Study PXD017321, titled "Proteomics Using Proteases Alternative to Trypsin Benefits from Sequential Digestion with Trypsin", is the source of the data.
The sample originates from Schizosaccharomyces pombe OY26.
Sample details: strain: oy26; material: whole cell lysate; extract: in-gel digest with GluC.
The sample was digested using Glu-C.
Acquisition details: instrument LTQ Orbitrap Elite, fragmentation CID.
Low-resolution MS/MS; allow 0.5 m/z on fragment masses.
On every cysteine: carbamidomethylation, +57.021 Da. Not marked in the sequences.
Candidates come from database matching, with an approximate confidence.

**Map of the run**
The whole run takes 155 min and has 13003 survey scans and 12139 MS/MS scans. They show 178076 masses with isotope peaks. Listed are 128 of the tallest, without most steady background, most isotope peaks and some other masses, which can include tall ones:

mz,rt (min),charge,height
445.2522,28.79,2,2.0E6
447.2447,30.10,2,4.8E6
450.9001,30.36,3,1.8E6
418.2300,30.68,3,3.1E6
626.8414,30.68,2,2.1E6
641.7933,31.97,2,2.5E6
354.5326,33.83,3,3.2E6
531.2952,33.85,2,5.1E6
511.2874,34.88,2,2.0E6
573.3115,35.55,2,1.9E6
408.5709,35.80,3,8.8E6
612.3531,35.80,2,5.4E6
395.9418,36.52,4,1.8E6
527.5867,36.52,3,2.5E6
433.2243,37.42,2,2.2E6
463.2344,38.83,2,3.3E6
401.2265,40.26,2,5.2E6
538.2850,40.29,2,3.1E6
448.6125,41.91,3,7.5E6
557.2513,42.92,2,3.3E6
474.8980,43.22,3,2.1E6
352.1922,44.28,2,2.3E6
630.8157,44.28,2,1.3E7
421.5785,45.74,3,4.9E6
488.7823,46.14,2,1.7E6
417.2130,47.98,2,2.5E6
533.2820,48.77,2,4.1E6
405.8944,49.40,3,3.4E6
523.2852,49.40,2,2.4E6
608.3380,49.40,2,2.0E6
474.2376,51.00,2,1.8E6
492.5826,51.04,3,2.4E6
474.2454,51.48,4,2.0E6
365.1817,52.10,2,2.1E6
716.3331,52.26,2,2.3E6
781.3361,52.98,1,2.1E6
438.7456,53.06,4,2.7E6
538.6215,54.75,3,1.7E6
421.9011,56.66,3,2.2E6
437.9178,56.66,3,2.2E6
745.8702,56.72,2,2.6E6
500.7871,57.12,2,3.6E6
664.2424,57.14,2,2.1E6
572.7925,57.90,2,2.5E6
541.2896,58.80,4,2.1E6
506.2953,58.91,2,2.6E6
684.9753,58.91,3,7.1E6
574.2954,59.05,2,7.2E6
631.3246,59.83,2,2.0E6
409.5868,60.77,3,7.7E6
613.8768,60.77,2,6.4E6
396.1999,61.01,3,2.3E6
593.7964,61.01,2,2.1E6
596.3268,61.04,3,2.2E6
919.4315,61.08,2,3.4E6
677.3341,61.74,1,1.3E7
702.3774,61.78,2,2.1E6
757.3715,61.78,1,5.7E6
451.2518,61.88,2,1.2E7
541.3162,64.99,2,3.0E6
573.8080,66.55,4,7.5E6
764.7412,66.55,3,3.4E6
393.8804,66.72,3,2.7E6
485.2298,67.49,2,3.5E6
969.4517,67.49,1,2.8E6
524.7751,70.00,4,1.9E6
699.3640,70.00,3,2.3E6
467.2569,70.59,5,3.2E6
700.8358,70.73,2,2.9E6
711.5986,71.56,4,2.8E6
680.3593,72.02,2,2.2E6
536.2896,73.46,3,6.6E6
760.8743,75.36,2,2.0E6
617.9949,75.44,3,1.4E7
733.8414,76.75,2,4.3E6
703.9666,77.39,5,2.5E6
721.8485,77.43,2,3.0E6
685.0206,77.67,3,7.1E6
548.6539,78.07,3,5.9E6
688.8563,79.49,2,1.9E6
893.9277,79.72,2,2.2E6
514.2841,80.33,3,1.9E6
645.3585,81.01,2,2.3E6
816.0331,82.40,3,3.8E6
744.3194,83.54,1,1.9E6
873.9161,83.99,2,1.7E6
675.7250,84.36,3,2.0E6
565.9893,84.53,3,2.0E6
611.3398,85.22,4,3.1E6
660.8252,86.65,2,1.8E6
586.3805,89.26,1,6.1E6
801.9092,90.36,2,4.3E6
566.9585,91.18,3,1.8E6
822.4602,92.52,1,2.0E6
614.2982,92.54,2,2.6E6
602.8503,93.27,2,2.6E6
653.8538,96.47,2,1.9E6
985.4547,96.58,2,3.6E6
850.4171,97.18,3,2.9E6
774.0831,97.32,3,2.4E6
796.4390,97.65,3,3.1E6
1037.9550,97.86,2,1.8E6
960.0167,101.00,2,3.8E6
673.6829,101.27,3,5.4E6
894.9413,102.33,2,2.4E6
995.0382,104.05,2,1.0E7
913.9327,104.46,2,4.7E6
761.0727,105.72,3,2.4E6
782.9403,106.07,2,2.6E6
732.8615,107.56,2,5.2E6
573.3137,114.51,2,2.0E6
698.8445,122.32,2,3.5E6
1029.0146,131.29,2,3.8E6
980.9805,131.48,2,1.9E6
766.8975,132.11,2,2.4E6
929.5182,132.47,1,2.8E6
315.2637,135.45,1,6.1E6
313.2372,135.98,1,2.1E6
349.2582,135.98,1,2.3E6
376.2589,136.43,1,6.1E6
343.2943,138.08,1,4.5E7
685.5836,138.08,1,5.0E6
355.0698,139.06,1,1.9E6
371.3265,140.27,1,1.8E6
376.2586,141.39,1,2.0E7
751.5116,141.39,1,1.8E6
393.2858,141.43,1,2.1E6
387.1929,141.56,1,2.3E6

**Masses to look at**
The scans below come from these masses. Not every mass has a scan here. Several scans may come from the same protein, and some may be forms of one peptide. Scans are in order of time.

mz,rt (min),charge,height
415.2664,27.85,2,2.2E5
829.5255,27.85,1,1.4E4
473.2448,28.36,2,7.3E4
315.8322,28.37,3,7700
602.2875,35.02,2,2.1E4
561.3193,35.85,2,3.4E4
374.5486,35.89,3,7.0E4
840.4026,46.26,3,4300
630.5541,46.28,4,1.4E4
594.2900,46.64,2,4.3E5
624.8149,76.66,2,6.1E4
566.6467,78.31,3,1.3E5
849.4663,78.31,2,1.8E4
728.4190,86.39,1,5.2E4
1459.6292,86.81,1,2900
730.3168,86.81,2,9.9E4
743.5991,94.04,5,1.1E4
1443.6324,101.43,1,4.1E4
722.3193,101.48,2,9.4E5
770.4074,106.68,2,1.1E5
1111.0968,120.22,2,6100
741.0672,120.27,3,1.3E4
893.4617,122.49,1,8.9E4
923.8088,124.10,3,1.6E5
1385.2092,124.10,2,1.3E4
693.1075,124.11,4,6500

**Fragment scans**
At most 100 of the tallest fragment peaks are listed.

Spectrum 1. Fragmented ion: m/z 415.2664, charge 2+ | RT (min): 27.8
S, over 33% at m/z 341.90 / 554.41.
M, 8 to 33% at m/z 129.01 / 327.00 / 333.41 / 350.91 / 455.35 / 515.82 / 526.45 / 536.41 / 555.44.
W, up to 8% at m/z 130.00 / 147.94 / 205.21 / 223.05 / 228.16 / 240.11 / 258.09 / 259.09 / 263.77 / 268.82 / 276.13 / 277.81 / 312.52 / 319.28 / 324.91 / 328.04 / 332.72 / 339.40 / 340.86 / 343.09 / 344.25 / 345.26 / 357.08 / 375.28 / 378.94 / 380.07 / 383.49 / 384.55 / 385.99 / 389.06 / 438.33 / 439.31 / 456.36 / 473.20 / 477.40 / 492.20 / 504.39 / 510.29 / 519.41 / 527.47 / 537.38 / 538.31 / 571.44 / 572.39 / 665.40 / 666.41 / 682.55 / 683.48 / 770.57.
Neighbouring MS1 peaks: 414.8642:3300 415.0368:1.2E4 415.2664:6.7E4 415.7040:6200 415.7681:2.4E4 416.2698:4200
Peak annotations: 147.94: y1 +E | 276.13: y2 +K | 455.35: b4 | 554.41: b5 +V | 682.55: b6 +K | 341.90: b6^2+ | 259.09: y2-NH3 | 438.33: b4-NH3 | 536.41: b5-H2O | 129.01: a1 | 526.45: a5 | 456.36: b4 iso1 | 555.44: b5 iso1
Proposed peptides:
#1 RGLKVKE (confidence 0.95)
Source protein: Large ribosomal subunit protein uL5A (rpl1101, P0CT77)

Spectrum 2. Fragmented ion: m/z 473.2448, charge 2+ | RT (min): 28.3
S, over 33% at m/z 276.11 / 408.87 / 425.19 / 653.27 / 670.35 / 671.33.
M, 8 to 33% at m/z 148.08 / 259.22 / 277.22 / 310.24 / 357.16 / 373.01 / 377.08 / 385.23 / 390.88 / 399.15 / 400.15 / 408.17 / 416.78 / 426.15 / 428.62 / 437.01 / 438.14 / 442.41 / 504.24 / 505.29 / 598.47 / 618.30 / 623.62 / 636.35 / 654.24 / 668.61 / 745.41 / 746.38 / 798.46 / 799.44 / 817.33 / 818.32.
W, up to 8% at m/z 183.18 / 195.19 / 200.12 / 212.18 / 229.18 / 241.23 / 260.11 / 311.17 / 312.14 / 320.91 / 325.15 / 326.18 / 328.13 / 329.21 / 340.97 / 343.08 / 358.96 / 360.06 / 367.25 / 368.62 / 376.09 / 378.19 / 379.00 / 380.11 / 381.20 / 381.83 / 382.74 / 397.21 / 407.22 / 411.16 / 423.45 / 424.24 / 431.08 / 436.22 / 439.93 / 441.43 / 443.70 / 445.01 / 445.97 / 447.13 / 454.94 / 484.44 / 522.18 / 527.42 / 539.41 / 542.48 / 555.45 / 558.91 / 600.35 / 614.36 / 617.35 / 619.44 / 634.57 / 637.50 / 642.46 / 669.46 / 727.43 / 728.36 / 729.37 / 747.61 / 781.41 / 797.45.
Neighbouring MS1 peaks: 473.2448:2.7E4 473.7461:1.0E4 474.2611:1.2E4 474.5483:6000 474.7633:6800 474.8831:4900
Peak annotations: 148.08: y1 +E | 276.11: y2 +K | 407.22: y3 +M | 504.24: y4 +P | 618.30: y5 +N | 746.38: y6 +Q | 817.33: y7 +A | 200.12: b2 +KA | 328.13: b3 +Q | 670.35: b6 +NPM | 798.46: b7 +K | 728.36: y6-H2O | 729.37: y6-NH3 | 183.18: b2-NH3 | 310.24: b3-H2O | 424.24: b4-H2O | 425.19: b4-NH3 | 653.27: b6-NH3 | 781.41: b7-NH3 | 426.15: b4-NH3 iso1 | 619.44: y5 iso1 | 654.24: b6-NH3 iso1 | 671.33: b6 iso1 | 818.32: y7 iso1
Proposed peptides:
#1 KAQNPMKE (confidence 0.99)
Source protein: Large ribosomal subunit protein uL5A (rpl1101, P0CT77)

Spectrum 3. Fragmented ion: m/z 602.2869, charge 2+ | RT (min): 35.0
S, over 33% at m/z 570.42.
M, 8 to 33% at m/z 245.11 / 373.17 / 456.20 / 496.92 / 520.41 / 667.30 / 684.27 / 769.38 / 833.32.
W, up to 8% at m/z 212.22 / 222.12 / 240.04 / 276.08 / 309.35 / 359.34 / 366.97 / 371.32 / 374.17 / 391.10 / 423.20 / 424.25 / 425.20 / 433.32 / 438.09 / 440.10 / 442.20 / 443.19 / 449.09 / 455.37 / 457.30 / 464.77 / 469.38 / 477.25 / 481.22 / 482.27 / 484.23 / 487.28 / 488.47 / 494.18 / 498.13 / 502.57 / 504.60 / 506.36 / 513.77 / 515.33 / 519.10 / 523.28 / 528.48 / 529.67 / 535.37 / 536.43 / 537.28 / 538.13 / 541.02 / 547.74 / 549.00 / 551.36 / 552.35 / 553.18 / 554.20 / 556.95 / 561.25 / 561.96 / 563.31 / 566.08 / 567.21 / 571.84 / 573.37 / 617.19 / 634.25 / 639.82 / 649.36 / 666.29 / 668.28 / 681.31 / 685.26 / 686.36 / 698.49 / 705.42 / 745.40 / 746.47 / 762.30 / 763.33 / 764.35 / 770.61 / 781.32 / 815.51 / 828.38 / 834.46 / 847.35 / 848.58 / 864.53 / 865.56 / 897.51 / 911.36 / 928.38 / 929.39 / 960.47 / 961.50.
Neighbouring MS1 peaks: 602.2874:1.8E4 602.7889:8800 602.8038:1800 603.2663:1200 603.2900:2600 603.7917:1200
Compared with scan 2, this peptide measures about 258.08 Da heavier. Recurring here: scan 2's y2. Moved by the same mass: that scan's b6 to 928.38 (b8 here), y4 to 762.30 (y6 here).
Peak annotations: 276.08: y2 +KE | 423.20: y3 +M(+15.99) | 634.25: y5 +NP | 762.30: y6 +Q | 833.32: y7 +A | 442.20: b4 | 570.42: b5 +Q | 684.27: b6 +N | 928.38: b8 +PM(+15.99) | 424.25: b4-H2O | 553.18: b5-NH3 | 667.30: b6-NH3 | 911.36: b8-NH3 | 456.20: b8-NH3^2+ or b8-H2O^2+ | 668.28: b6-NH3 iso1 | 685.26: b6 iso1 | 834.46: y7 iso1 | 929.39: b8 iso1
Proposed peptides:
#1 (+42.01)-AEKAQNPM(+15.99)KE (confidence 0.99)
Source protein: Large ribosomal subunit protein uL5A (rpl1101, P0CT77)

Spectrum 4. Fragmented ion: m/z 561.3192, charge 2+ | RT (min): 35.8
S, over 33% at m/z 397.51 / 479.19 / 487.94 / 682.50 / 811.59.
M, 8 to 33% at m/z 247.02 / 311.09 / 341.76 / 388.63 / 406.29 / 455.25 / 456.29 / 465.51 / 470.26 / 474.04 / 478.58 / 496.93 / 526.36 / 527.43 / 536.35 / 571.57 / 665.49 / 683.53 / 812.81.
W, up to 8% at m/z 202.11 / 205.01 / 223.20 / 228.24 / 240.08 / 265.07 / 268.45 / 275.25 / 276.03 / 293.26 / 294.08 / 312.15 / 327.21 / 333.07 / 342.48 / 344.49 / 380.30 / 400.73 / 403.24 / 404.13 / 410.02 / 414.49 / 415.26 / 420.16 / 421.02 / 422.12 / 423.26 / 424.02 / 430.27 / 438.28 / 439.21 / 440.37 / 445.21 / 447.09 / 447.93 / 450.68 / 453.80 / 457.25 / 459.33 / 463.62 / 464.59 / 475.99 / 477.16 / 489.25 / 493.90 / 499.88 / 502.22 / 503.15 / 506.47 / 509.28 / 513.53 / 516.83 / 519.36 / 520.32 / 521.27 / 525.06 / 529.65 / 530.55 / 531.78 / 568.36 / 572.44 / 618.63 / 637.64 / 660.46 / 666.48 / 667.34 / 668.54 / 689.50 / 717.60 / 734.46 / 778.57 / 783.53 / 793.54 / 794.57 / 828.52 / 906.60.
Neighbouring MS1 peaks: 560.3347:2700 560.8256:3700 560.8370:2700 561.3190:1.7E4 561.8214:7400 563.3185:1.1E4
Compared with scan 1, the neutral mass is about 292.11 Da heavier. Recurring here: that scan's b4, b6 and b6^2+. Moved by the same mass: scan 1's y2 to 568.36 (y4 here).
Peak annotations: 311.09: y2 +YE | 568.36: y4 +KE | 667.34: y5 +V | 327.21: b3 +RGL | 455.25: b4 +K | 682.50: b6 +VK | 341.76: b6^2+ | 811.59: b7 +E | 406.29: b7^2+ | 487.94: b8^2+ +Y | 438.28: b4-NH3 | 536.35: b5-H2O | 665.49: b6-NH3 | 793.54: b7-H2O | 526.36: a5 | 666.48: b6-NH3 iso1 | 683.53: b6 iso1
Proposed peptides:
#1 RGLKVKEYE (confidence 0.99)
Source protein: Large ribosomal subunit protein uL5A (rpl1101, P0CT77)

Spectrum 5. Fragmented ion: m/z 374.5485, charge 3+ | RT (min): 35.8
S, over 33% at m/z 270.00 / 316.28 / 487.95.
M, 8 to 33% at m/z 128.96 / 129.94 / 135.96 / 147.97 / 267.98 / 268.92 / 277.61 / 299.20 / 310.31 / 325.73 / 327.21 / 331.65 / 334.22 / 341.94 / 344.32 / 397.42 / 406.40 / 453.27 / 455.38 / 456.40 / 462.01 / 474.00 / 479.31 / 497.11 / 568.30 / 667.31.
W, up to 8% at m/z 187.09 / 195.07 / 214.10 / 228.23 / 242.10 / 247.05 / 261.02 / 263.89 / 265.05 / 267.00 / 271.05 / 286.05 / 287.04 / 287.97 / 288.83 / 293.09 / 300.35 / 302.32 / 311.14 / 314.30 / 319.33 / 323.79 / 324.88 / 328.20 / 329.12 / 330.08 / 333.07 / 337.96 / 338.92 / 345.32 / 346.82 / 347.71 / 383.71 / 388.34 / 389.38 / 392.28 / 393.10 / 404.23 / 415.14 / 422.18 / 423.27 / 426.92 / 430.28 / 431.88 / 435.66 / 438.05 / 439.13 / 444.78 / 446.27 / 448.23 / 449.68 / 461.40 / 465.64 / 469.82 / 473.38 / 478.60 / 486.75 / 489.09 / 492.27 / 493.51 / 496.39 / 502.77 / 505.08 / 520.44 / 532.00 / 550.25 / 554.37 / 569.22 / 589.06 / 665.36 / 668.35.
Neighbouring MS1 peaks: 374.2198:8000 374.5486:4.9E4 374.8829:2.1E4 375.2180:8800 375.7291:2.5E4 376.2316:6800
The same neutral mass as scan 4, at another charge and at about the same time. Recurring here: that scan's b3, b4, b6^2+, b7^2+, b8^2+, y4 and y5.
Peak annotations: 147.97: y1 +E | 568.30: y4 +KEY | 667.31: y5 +V | 334.22: y5^2+ | 214.10: b2 +RG | 327.21: b3 +L | 455.38: b4 +K | 554.37: b5 +V | 277.61: b5^2+ | 341.94: b6^2+ +K | 406.40: b7^2+ +E | 487.95: b8^2+ +Y | 268.92: b5-H2O^2+ | 397.42: b7-H2O^2+ | 299.20: a3 | 135.96: immonium Y | 456.40: b4 iso1 | 569.22: y4 iso1 | 668.35: y5 iso1
Proposed peptides:
#1 RGLKVKEYE (confidence 0.99)
Source protein: Large ribosomal subunit protein uL5A (rpl1101, P0CT77)

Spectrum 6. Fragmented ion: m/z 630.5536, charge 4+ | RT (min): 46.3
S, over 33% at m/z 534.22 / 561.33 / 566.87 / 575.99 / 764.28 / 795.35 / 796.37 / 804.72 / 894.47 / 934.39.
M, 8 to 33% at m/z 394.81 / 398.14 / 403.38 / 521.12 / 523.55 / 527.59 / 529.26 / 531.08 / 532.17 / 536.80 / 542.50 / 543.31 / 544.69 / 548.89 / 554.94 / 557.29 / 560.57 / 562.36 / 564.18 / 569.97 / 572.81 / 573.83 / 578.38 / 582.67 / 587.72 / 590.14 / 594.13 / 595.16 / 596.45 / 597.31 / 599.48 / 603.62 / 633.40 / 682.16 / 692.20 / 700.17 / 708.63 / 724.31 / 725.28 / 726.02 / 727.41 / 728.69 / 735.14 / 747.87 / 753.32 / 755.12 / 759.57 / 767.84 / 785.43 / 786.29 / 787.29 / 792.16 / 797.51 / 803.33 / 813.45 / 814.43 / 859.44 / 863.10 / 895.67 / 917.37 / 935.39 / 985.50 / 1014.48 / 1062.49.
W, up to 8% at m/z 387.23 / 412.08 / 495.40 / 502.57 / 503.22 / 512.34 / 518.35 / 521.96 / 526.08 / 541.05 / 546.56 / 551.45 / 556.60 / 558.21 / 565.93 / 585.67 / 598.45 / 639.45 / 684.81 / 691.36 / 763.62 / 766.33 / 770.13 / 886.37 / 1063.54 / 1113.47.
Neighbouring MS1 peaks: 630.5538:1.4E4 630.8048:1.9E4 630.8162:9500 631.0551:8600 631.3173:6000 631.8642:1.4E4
Peak annotations: 561.33: y5 | 795.35: y7 +YA | 894.47: y8 +V | 684.81: y12^2+ | 753.32: y13^2+ +H | 803.33: b7 | 1014.48: b9 +PN | 764.28: b13^2+ | 813.45: b14^2+ +V | 863.10: b15^2+ +V | 562.36: y5 iso1 | 796.37: y7 iso1
Proposed peptides:
#1 (+42.01)-SNTNKSEPNHSCKVVYASRVAE (confidence 0.98)
Source protein: Methylenetetrahydrofolate dehydrogenase [NAD(+)] (mtd1, Q9P786)

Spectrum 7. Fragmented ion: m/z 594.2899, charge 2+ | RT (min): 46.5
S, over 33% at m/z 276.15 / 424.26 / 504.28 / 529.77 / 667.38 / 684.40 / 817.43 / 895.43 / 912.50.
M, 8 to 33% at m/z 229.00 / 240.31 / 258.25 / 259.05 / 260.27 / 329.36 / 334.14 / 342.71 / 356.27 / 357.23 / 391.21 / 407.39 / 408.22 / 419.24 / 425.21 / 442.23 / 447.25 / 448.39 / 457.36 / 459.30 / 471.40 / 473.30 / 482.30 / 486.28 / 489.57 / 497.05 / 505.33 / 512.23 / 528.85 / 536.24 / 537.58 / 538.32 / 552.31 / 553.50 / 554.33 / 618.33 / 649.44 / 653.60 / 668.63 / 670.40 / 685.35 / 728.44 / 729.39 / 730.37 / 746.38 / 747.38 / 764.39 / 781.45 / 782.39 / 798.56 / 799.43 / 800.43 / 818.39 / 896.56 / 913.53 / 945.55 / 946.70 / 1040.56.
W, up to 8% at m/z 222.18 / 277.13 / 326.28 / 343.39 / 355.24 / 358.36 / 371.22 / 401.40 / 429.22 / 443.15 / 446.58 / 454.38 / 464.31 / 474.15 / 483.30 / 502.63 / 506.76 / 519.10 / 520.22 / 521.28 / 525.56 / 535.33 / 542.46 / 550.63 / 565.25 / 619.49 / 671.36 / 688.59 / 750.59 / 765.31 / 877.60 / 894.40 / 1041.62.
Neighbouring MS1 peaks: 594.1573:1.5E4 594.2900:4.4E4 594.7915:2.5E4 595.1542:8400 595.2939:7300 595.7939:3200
Against scan 3, this peptide measures about 15.99 Da lighter. Shared peaks include scan 3's b4, b6 and y2. Shifted by that mass: that scan's b8 to 912.50, y5 to 618.33, y6 to 746.38, y7 to 817.43.
Peak annotations: 276.15: y2 +KE | 504.28: y4 +PM | 618.33: y5 +N | 746.38: y6 +Q | 817.43: y7 +A | 945.55: y8 +K | 473.30: y8^2+ | 371.22: b3 +(+42.01)-AEK | 442.23: b4 +A | 684.40: b6 +QN | 781.45: b7 +P | 912.50: b8 +M | 1040.56: b9 +K | 486.28: y4-H2O | 729.39: y6-NH3 | 799.43: y7-H2O | 424.26: b4-H2O | 552.31: b5-H2O | 667.38: b6-NH3 | 764.39: b7-NH3 | 894.40: b8-H2O | 895.43: b8-NH3 | 443.15: b4 iso1 | 505.33: y4 iso1 | 619.49: y5 iso1 | 685.35: b6 iso1 | 730.37: y6-NH3 iso1 | 747.38: y6 iso1 | 765.31: b7-NH3 iso1 | 818.39: y7 iso1 | 896.56: b8-NH3 iso1 | 913.53: b8 iso1 | 946.70: y8 iso1 | 1041.62: b9 iso1
Proposed peptides:
#1 (+42.01)-AEKAQNPMKE (confidence 0.99)
Source protein: Large ribosomal subunit protein uL5A (rpl1101, P0CT77)

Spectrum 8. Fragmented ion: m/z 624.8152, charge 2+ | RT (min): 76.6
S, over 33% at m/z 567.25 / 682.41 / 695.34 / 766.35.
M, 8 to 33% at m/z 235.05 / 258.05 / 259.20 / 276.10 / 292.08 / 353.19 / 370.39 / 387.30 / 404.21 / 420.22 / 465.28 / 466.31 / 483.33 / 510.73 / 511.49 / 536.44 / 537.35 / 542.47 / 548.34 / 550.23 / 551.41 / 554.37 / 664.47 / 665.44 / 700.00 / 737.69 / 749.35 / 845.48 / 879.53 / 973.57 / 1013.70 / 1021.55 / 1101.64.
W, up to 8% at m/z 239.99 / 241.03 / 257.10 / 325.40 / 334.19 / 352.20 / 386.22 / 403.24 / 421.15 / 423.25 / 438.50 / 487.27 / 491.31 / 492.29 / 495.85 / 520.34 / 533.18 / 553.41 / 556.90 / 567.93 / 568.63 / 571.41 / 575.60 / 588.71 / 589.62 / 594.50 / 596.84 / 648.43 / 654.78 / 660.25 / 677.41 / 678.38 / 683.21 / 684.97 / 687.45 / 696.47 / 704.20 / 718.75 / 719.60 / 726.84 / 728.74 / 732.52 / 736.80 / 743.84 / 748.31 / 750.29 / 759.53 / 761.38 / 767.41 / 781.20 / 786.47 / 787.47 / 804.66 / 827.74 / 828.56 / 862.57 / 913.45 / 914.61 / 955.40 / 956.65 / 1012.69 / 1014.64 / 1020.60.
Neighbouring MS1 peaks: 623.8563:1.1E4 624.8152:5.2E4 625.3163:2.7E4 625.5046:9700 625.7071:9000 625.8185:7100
Peak annotations: 276.10: y2 +QE | 404.21: y3 +Q | 567.25: y4 +Y | 695.34: y5 +Q | 766.35: y6 +A | 879.53: y7 +L | 257.10: b2 +QQ | 370.39: b3 +L | 483.33: b4 +L | 554.37: b5 +A | 682.41: b6 +Q | 845.48: b7 +Y | 973.57: b8 +Q | 1101.64: b9 +Q | 258.05: y2-H2O | 386.22: y3-H2O | 550.23: y4-NH3 | 677.41: y5-H2O | 748.31: y6-H2O | 749.35: y6-NH3 | 352.20: b3-H2O | 353.19: b3-NH3 | 465.28: b4-H2O | 466.31: b4-NH3 | 536.44: b5-H2O | 537.35: b5-NH3 | 664.47: b6-H2O | 665.44: b6-NH3 | 696.47: y5 iso1 | 750.29: y6-NH3 iso1 | 767.41: y6 iso1
Proposed peptides:
#1 QQLLAQYQQE (confidence 0.99)
Source protein: GTP-binding nuclear protein spi1 (spi1, P28748)

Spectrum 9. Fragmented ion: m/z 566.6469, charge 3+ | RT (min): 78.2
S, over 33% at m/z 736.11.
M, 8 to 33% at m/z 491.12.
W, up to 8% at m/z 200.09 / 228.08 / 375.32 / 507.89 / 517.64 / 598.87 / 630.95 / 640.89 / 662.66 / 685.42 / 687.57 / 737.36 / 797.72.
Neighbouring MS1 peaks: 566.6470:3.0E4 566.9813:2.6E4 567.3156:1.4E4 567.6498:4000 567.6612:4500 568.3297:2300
Peak annotations: 736.11: y13^2+ | 228.08: b2 +NI | 200.09: a2 | 491.12: y13^3+ or b9^2+
Proposed peptides:
#1 NIPIVLCGNKVDVKE (confidence 0.90)
Source protein: GTP-binding nuclear protein spi1 (spi1, P28748)

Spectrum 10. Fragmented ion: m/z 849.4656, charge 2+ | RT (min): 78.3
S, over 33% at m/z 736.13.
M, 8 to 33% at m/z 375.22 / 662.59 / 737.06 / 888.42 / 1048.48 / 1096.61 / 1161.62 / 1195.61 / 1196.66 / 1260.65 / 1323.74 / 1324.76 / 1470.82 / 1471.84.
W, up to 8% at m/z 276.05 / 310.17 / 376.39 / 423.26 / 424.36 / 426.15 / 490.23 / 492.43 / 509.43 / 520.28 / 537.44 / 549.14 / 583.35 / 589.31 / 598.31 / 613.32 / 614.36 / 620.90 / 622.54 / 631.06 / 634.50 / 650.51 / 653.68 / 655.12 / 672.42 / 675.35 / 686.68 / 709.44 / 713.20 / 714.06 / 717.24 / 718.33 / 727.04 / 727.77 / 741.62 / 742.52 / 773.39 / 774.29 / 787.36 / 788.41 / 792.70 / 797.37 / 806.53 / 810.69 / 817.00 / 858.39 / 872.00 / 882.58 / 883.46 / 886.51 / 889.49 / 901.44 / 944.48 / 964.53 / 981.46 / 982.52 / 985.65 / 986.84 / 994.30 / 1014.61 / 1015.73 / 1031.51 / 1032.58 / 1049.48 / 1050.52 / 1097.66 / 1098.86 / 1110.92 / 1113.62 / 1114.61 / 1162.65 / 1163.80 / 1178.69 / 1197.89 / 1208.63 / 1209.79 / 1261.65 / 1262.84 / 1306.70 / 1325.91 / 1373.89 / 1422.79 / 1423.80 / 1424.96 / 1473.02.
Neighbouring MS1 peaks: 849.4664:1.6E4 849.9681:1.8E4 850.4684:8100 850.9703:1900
Peak annotations: 276.05: y2 +KE | 375.22: y3 +V | 490.23: y4 +D | 589.31: y5 +V | 888.42: y8 +GNK | 1048.48: y9 +C | 1161.62: y10 +L | 1260.65: y11 +V | 1470.82: y13 +PI | 736.13: y13^2+ | 537.44: b5 | 650.51: b6 +L | 981.46: b9 +CGN | 1208.63: b11 +KV | 1323.74: b12 +D | 662.59: b12^2+ | 1422.79: b13 +V | 1031.51: y9-NH3 | 520.28: b5-NH3 | 1306.70: b12-NH3 | 376.39: y3 iso1 | 889.49: y8 iso1 | 982.52: b9 iso1 | 1032.58: y9-NH3 iso1 | 1049.48: y9 iso1 | 1162.65: y10 iso1 | 1209.79: b11 iso1 | 1261.65: y11 iso1 | 1324.76: b12 iso1 | 1423.80: b13 iso1 | 1471.84: y13 iso1
Proposed peptides:
#1 NIPIVLCGNKVDVKE (confidence 0.99)
Source protein: GTP-binding nuclear protein spi1 (spi1, P28748)

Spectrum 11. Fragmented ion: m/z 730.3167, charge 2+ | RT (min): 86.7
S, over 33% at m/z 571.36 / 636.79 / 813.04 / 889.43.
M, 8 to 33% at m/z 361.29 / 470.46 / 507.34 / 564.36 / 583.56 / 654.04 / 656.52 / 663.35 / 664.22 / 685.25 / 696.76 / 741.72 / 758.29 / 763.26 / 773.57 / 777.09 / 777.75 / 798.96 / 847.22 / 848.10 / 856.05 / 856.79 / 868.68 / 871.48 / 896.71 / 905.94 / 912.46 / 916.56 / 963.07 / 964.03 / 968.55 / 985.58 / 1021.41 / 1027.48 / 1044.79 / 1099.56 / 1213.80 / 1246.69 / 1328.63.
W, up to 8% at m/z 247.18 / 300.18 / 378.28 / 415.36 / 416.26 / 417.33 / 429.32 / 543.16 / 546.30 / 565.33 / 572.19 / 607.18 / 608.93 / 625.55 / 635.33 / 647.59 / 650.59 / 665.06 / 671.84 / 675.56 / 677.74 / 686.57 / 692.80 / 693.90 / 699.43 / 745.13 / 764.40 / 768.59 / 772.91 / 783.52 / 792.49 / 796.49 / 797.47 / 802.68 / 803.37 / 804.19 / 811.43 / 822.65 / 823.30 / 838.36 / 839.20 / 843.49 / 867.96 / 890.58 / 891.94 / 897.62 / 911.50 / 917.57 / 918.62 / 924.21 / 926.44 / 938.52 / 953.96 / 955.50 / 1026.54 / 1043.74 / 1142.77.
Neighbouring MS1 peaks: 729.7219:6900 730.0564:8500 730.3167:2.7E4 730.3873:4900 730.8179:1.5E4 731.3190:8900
Peak annotations: 247.18: y2 +DL | 792.49: y7 | 889.43: y8 +P | 1099.56: y10 +PL | 1246.69: y11 +M(+15.99) | 361.29: b4 | 571.36: b6 +PL | 783.52: b8 +PD | 912.46: b9 +E | 1027.48: b10 +D | 1328.63: b13 +DAD | 300.18: y3-H2O | 871.48: y8-H2O | 572.19: b6 iso1 | 890.58: y8 iso1
Proposed peptides:
#1 AAAM(+15.99)PLPDEDDADL (confidence 0.99)
Source protein: GTP-binding nuclear protein spi1 (spi1, P28748)

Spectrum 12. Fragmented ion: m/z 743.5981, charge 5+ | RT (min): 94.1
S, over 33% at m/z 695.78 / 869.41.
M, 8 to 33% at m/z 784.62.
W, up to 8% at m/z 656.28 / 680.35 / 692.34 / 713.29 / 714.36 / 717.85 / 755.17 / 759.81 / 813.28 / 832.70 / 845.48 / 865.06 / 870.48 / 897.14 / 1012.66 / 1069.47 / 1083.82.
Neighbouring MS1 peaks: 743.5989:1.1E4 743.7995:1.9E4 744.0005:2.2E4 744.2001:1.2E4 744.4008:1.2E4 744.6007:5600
Peak annotations: 695.78: y6 | 713.29: y20^3+ | 1012.66: y28^3+ | 717.85: b21^3+
Proposed peptides:
#1 (+42.01)-AQPQNVPTFKLVLVGDGGTGKTTFVKRHLTGEFE (confidence 0.60)
#2 anything else (confidence 0.40)
Source protein: GTP-binding nuclear protein spi1 (spi1, P28748), if the peptide is right

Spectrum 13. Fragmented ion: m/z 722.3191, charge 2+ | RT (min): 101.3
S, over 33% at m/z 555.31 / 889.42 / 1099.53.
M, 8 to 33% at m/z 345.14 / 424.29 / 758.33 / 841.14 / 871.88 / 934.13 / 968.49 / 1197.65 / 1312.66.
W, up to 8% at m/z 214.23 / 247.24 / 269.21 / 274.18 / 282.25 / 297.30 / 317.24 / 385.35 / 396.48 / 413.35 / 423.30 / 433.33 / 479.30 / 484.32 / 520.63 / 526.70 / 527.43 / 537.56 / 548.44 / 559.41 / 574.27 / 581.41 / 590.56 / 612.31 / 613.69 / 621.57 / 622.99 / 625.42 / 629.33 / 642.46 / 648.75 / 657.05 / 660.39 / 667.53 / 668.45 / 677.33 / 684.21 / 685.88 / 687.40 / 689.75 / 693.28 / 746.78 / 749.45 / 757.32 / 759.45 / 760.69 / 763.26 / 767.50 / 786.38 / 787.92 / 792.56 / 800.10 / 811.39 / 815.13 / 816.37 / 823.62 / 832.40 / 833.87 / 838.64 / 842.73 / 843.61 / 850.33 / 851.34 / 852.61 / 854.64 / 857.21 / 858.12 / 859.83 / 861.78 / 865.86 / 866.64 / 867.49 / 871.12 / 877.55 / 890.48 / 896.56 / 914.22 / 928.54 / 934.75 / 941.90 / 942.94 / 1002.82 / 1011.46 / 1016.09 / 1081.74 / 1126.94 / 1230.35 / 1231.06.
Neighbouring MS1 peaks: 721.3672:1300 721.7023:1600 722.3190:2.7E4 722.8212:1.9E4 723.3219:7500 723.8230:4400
Against scan 11, this peptide measures about 16.00 Da lighter. The peaks in common include scan 11's y2, y8 and y10. Moved by the same mass: scan 11's b4 to 345.14, b6 to 555.31, b8 to 767.50, b9 to 896.56, b10 to 1011.46.
Peak annotations: 247.24: y2 +DL | 677.33: y6 | 889.42: y8 +PD | 1099.53: y10 +PL | 345.14: b4 | 555.31: b6 +PL | 767.50: b8 +PD | 896.56: b9 +E | 1011.46: b10 +D | 1197.65: b12 +DA | 1312.66: b13 +D | 424.29: b5-H2O | 317.24: a4 | 527.43: a6 | 890.48: y8 iso1
Proposed peptides:
#1 AAAMPLPDEDDADL (confidence 0.99)
Source protein: GTP-binding nuclear protein spi1 (spi1, P28748)

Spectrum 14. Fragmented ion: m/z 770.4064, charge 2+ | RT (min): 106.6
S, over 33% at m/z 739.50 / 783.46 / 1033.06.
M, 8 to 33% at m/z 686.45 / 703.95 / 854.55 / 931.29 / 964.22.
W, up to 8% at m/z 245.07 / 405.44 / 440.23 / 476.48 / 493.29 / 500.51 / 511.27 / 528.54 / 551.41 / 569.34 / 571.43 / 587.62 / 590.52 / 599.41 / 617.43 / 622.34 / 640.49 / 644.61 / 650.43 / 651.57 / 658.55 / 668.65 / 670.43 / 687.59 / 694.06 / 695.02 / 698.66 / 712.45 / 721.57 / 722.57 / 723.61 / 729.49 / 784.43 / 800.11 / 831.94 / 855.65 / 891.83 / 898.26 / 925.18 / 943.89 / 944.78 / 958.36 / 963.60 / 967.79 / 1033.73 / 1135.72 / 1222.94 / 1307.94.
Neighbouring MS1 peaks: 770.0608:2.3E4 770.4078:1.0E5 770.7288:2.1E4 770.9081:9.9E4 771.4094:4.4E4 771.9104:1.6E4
Peak annotations: 783.46: y7 | 1135.72: y11 | 405.44: b4 | 1307.94: b13 | 739.50: b8-H2O | 658.55: a7 | 729.49: a8 | 686.45: y6 or b7 | 854.55: y8 or b9 | 784.43: y7 iso1
Proposed peptides:
#1 FVASPALAPPEVQVD (confidence 0.99)
Source protein: GTP-binding nuclear protein spi1 (spi1, P28748)

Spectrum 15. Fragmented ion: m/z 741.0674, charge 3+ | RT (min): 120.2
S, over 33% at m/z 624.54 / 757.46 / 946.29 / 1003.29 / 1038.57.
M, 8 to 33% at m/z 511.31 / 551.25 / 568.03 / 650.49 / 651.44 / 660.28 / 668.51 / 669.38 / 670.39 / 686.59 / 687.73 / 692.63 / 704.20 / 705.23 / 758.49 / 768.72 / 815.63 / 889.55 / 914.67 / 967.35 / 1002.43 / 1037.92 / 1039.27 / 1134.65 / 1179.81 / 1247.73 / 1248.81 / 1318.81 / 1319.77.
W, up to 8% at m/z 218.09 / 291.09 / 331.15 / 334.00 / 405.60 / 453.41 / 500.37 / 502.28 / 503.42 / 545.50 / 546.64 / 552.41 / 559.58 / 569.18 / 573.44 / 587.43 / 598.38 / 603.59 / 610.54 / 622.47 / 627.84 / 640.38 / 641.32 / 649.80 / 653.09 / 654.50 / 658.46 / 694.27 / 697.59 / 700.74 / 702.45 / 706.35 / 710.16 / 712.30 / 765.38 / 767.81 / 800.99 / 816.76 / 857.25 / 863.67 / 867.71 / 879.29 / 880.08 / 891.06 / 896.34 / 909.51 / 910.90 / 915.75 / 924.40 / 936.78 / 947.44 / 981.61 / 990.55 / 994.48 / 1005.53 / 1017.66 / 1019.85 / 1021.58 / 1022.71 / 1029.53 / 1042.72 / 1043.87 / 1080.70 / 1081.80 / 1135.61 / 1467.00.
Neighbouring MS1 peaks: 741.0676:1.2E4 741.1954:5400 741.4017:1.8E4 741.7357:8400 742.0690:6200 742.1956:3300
Peak annotations: 815.63: y7 | 914.67: y8 +V | 1042.72: y9 +Q | 502.28: b5 | 573.44: b6 +A | 686.59: b7 +L | 757.46: b8 +A | 1080.70: b11 +PPE | 1179.81: b12 +V | 654.50: b13^2+ +Q | 704.20: b14^2+ +V | 889.55: b17^2+ +DQQ | 946.29: b18^2+ +L | 668.51: b7-H2O | 687.73: b7 iso1 | 758.49: b8 iso1 | 816.76: y7 iso1 | 915.75: y8 iso1 | 1043.87: y9 iso1
Proposed peptides:
#1 FVASPALAPPEVQVDQQLLAQ (confidence 0.90)
Source protein: GTP-binding nuclear protein spi1 (spi1, P28748)

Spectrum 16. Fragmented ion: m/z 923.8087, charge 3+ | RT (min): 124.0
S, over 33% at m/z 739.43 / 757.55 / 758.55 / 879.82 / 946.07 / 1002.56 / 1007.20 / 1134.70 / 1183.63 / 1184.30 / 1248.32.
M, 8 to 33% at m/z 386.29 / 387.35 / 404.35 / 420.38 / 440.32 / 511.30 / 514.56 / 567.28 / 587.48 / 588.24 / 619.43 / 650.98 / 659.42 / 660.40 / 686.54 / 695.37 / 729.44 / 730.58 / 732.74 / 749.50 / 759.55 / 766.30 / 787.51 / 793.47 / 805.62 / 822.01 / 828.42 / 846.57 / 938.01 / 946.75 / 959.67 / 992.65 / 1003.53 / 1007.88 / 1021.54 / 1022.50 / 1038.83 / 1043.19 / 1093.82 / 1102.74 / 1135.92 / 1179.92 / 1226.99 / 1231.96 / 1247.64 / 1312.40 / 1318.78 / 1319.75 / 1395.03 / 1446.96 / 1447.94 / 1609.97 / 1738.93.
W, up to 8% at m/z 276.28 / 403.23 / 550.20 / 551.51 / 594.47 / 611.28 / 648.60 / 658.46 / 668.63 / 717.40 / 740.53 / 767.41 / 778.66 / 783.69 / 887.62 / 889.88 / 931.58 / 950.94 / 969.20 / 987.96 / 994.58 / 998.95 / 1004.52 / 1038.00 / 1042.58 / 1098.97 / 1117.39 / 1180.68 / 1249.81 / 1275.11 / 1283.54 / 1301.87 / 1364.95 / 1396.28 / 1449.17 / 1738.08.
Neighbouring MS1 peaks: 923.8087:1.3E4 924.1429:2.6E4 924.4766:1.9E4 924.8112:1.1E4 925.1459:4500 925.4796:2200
Relative to scan 15, the neutral mass is about 548.22 Da heavier. Recurring here: scan 15's b7, b8 and b18^2+.
Peak annotations: 276.28: y2 +QE | 404.35: y3 +Q | 567.28: y4 +Y | 695.37: y5 +Q | 766.30: y6 +A | 879.82: y7 +L | 992.65: y8 +L | 686.54: b7 | 757.55: b8 +A | 946.07: b18^2+ | 1002.56: b19^2+ +L | 1183.63: b22^2+ +AQY | 1247.64: b23^2+ +Q | 386.29: y3-H2O | 550.20: y4-NH3 | 739.43: b8-H2O | 658.46: a7 | 740.53: b8-H2O iso1 | 758.55: b8 iso1 | 767.41: y6 iso1
Proposed peptides:
#1 FVASPALAPPEVQVDQQLLAQYQQE (confidence 0.90)
Source protein: GTP-binding nuclear protein spi1 (spi1, P28748)

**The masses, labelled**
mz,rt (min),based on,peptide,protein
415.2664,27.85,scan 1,RGLKVKE,rpl1101
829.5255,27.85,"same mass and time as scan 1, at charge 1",RGLKVKE,rpl1101
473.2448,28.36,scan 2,KAQNPMKE,rpl1101
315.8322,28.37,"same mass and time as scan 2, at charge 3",KAQNPMKE,rpl1101
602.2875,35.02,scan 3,(+42.01)-AEKAQNPM(+15.99)KE,rpl1101
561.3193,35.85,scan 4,RGLKVKEYE,rpl1101
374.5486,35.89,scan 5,RGLKVKEYE,rpl1101
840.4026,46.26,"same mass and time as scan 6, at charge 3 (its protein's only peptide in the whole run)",(+42.01)-SNTNKSEPNHSCKVVYASRVAE,mtd1 (rests on one peptide)
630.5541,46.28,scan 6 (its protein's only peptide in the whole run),(+42.01)-SNTNKSEPNHSCKVVYASRVAE,mtd1 (rests on one peptide)
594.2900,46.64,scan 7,(+42.01)-AEKAQNPMKE,rpl1101
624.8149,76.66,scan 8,QQLLAQYQQE,spi1
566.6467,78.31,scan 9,NIPIVLCGNKVDVKE,spi1
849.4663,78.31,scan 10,NIPIVLCGNKVDVKE,spi1
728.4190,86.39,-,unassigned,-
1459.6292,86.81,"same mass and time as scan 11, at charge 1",AAAM(+15.99)PLPDEDDADL,spi1
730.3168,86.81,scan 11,AAAM(+15.99)PLPDEDDADL,spi1
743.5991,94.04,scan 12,(+42.01)-AQPQNVPTFKLVLVGDGGTGKTTFVKRHLTGEFE (uncertain),"spi1, if the peptide is right"
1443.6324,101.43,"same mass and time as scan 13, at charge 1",AAAMPLPDEDDADL,spi1
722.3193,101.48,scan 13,AAAMPLPDEDDADL,spi1
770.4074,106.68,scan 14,FVASPALAPPEVQVD,spi1
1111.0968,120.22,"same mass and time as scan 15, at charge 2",FVASPALAPPEVQVDQQLLAQ,spi1
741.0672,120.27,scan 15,FVASPALAPPEVQVDQQLLAQ,spi1
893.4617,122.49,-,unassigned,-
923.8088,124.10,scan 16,FVASPALAPPEVQVDQQLLAQYQQE,spi1
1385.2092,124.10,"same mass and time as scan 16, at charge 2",FVASPALAPPEVQVDQQLLAQYQQE,spi1
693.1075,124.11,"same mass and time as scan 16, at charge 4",FVASPALAPPEVQVDQQLLAQYQQE,spi1

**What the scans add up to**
- Scans 1, 2, 3, 4, 5 and 7: 4 peptides of Large ribosomal subunit protein uL5A (rpl1101, P0CT77). These scans cover residues 2-11 and 82-90 of its 174 residues.
- Scans 8, 9, 10, 11, 13, 14, 15 and 16: 6 peptides of GTP-binding nuclear protein spi1 (spi1, P28748). These scans cover residues 113-127, 175-199 and 203-216 of its 216 residues. Scan 12 may belong here too.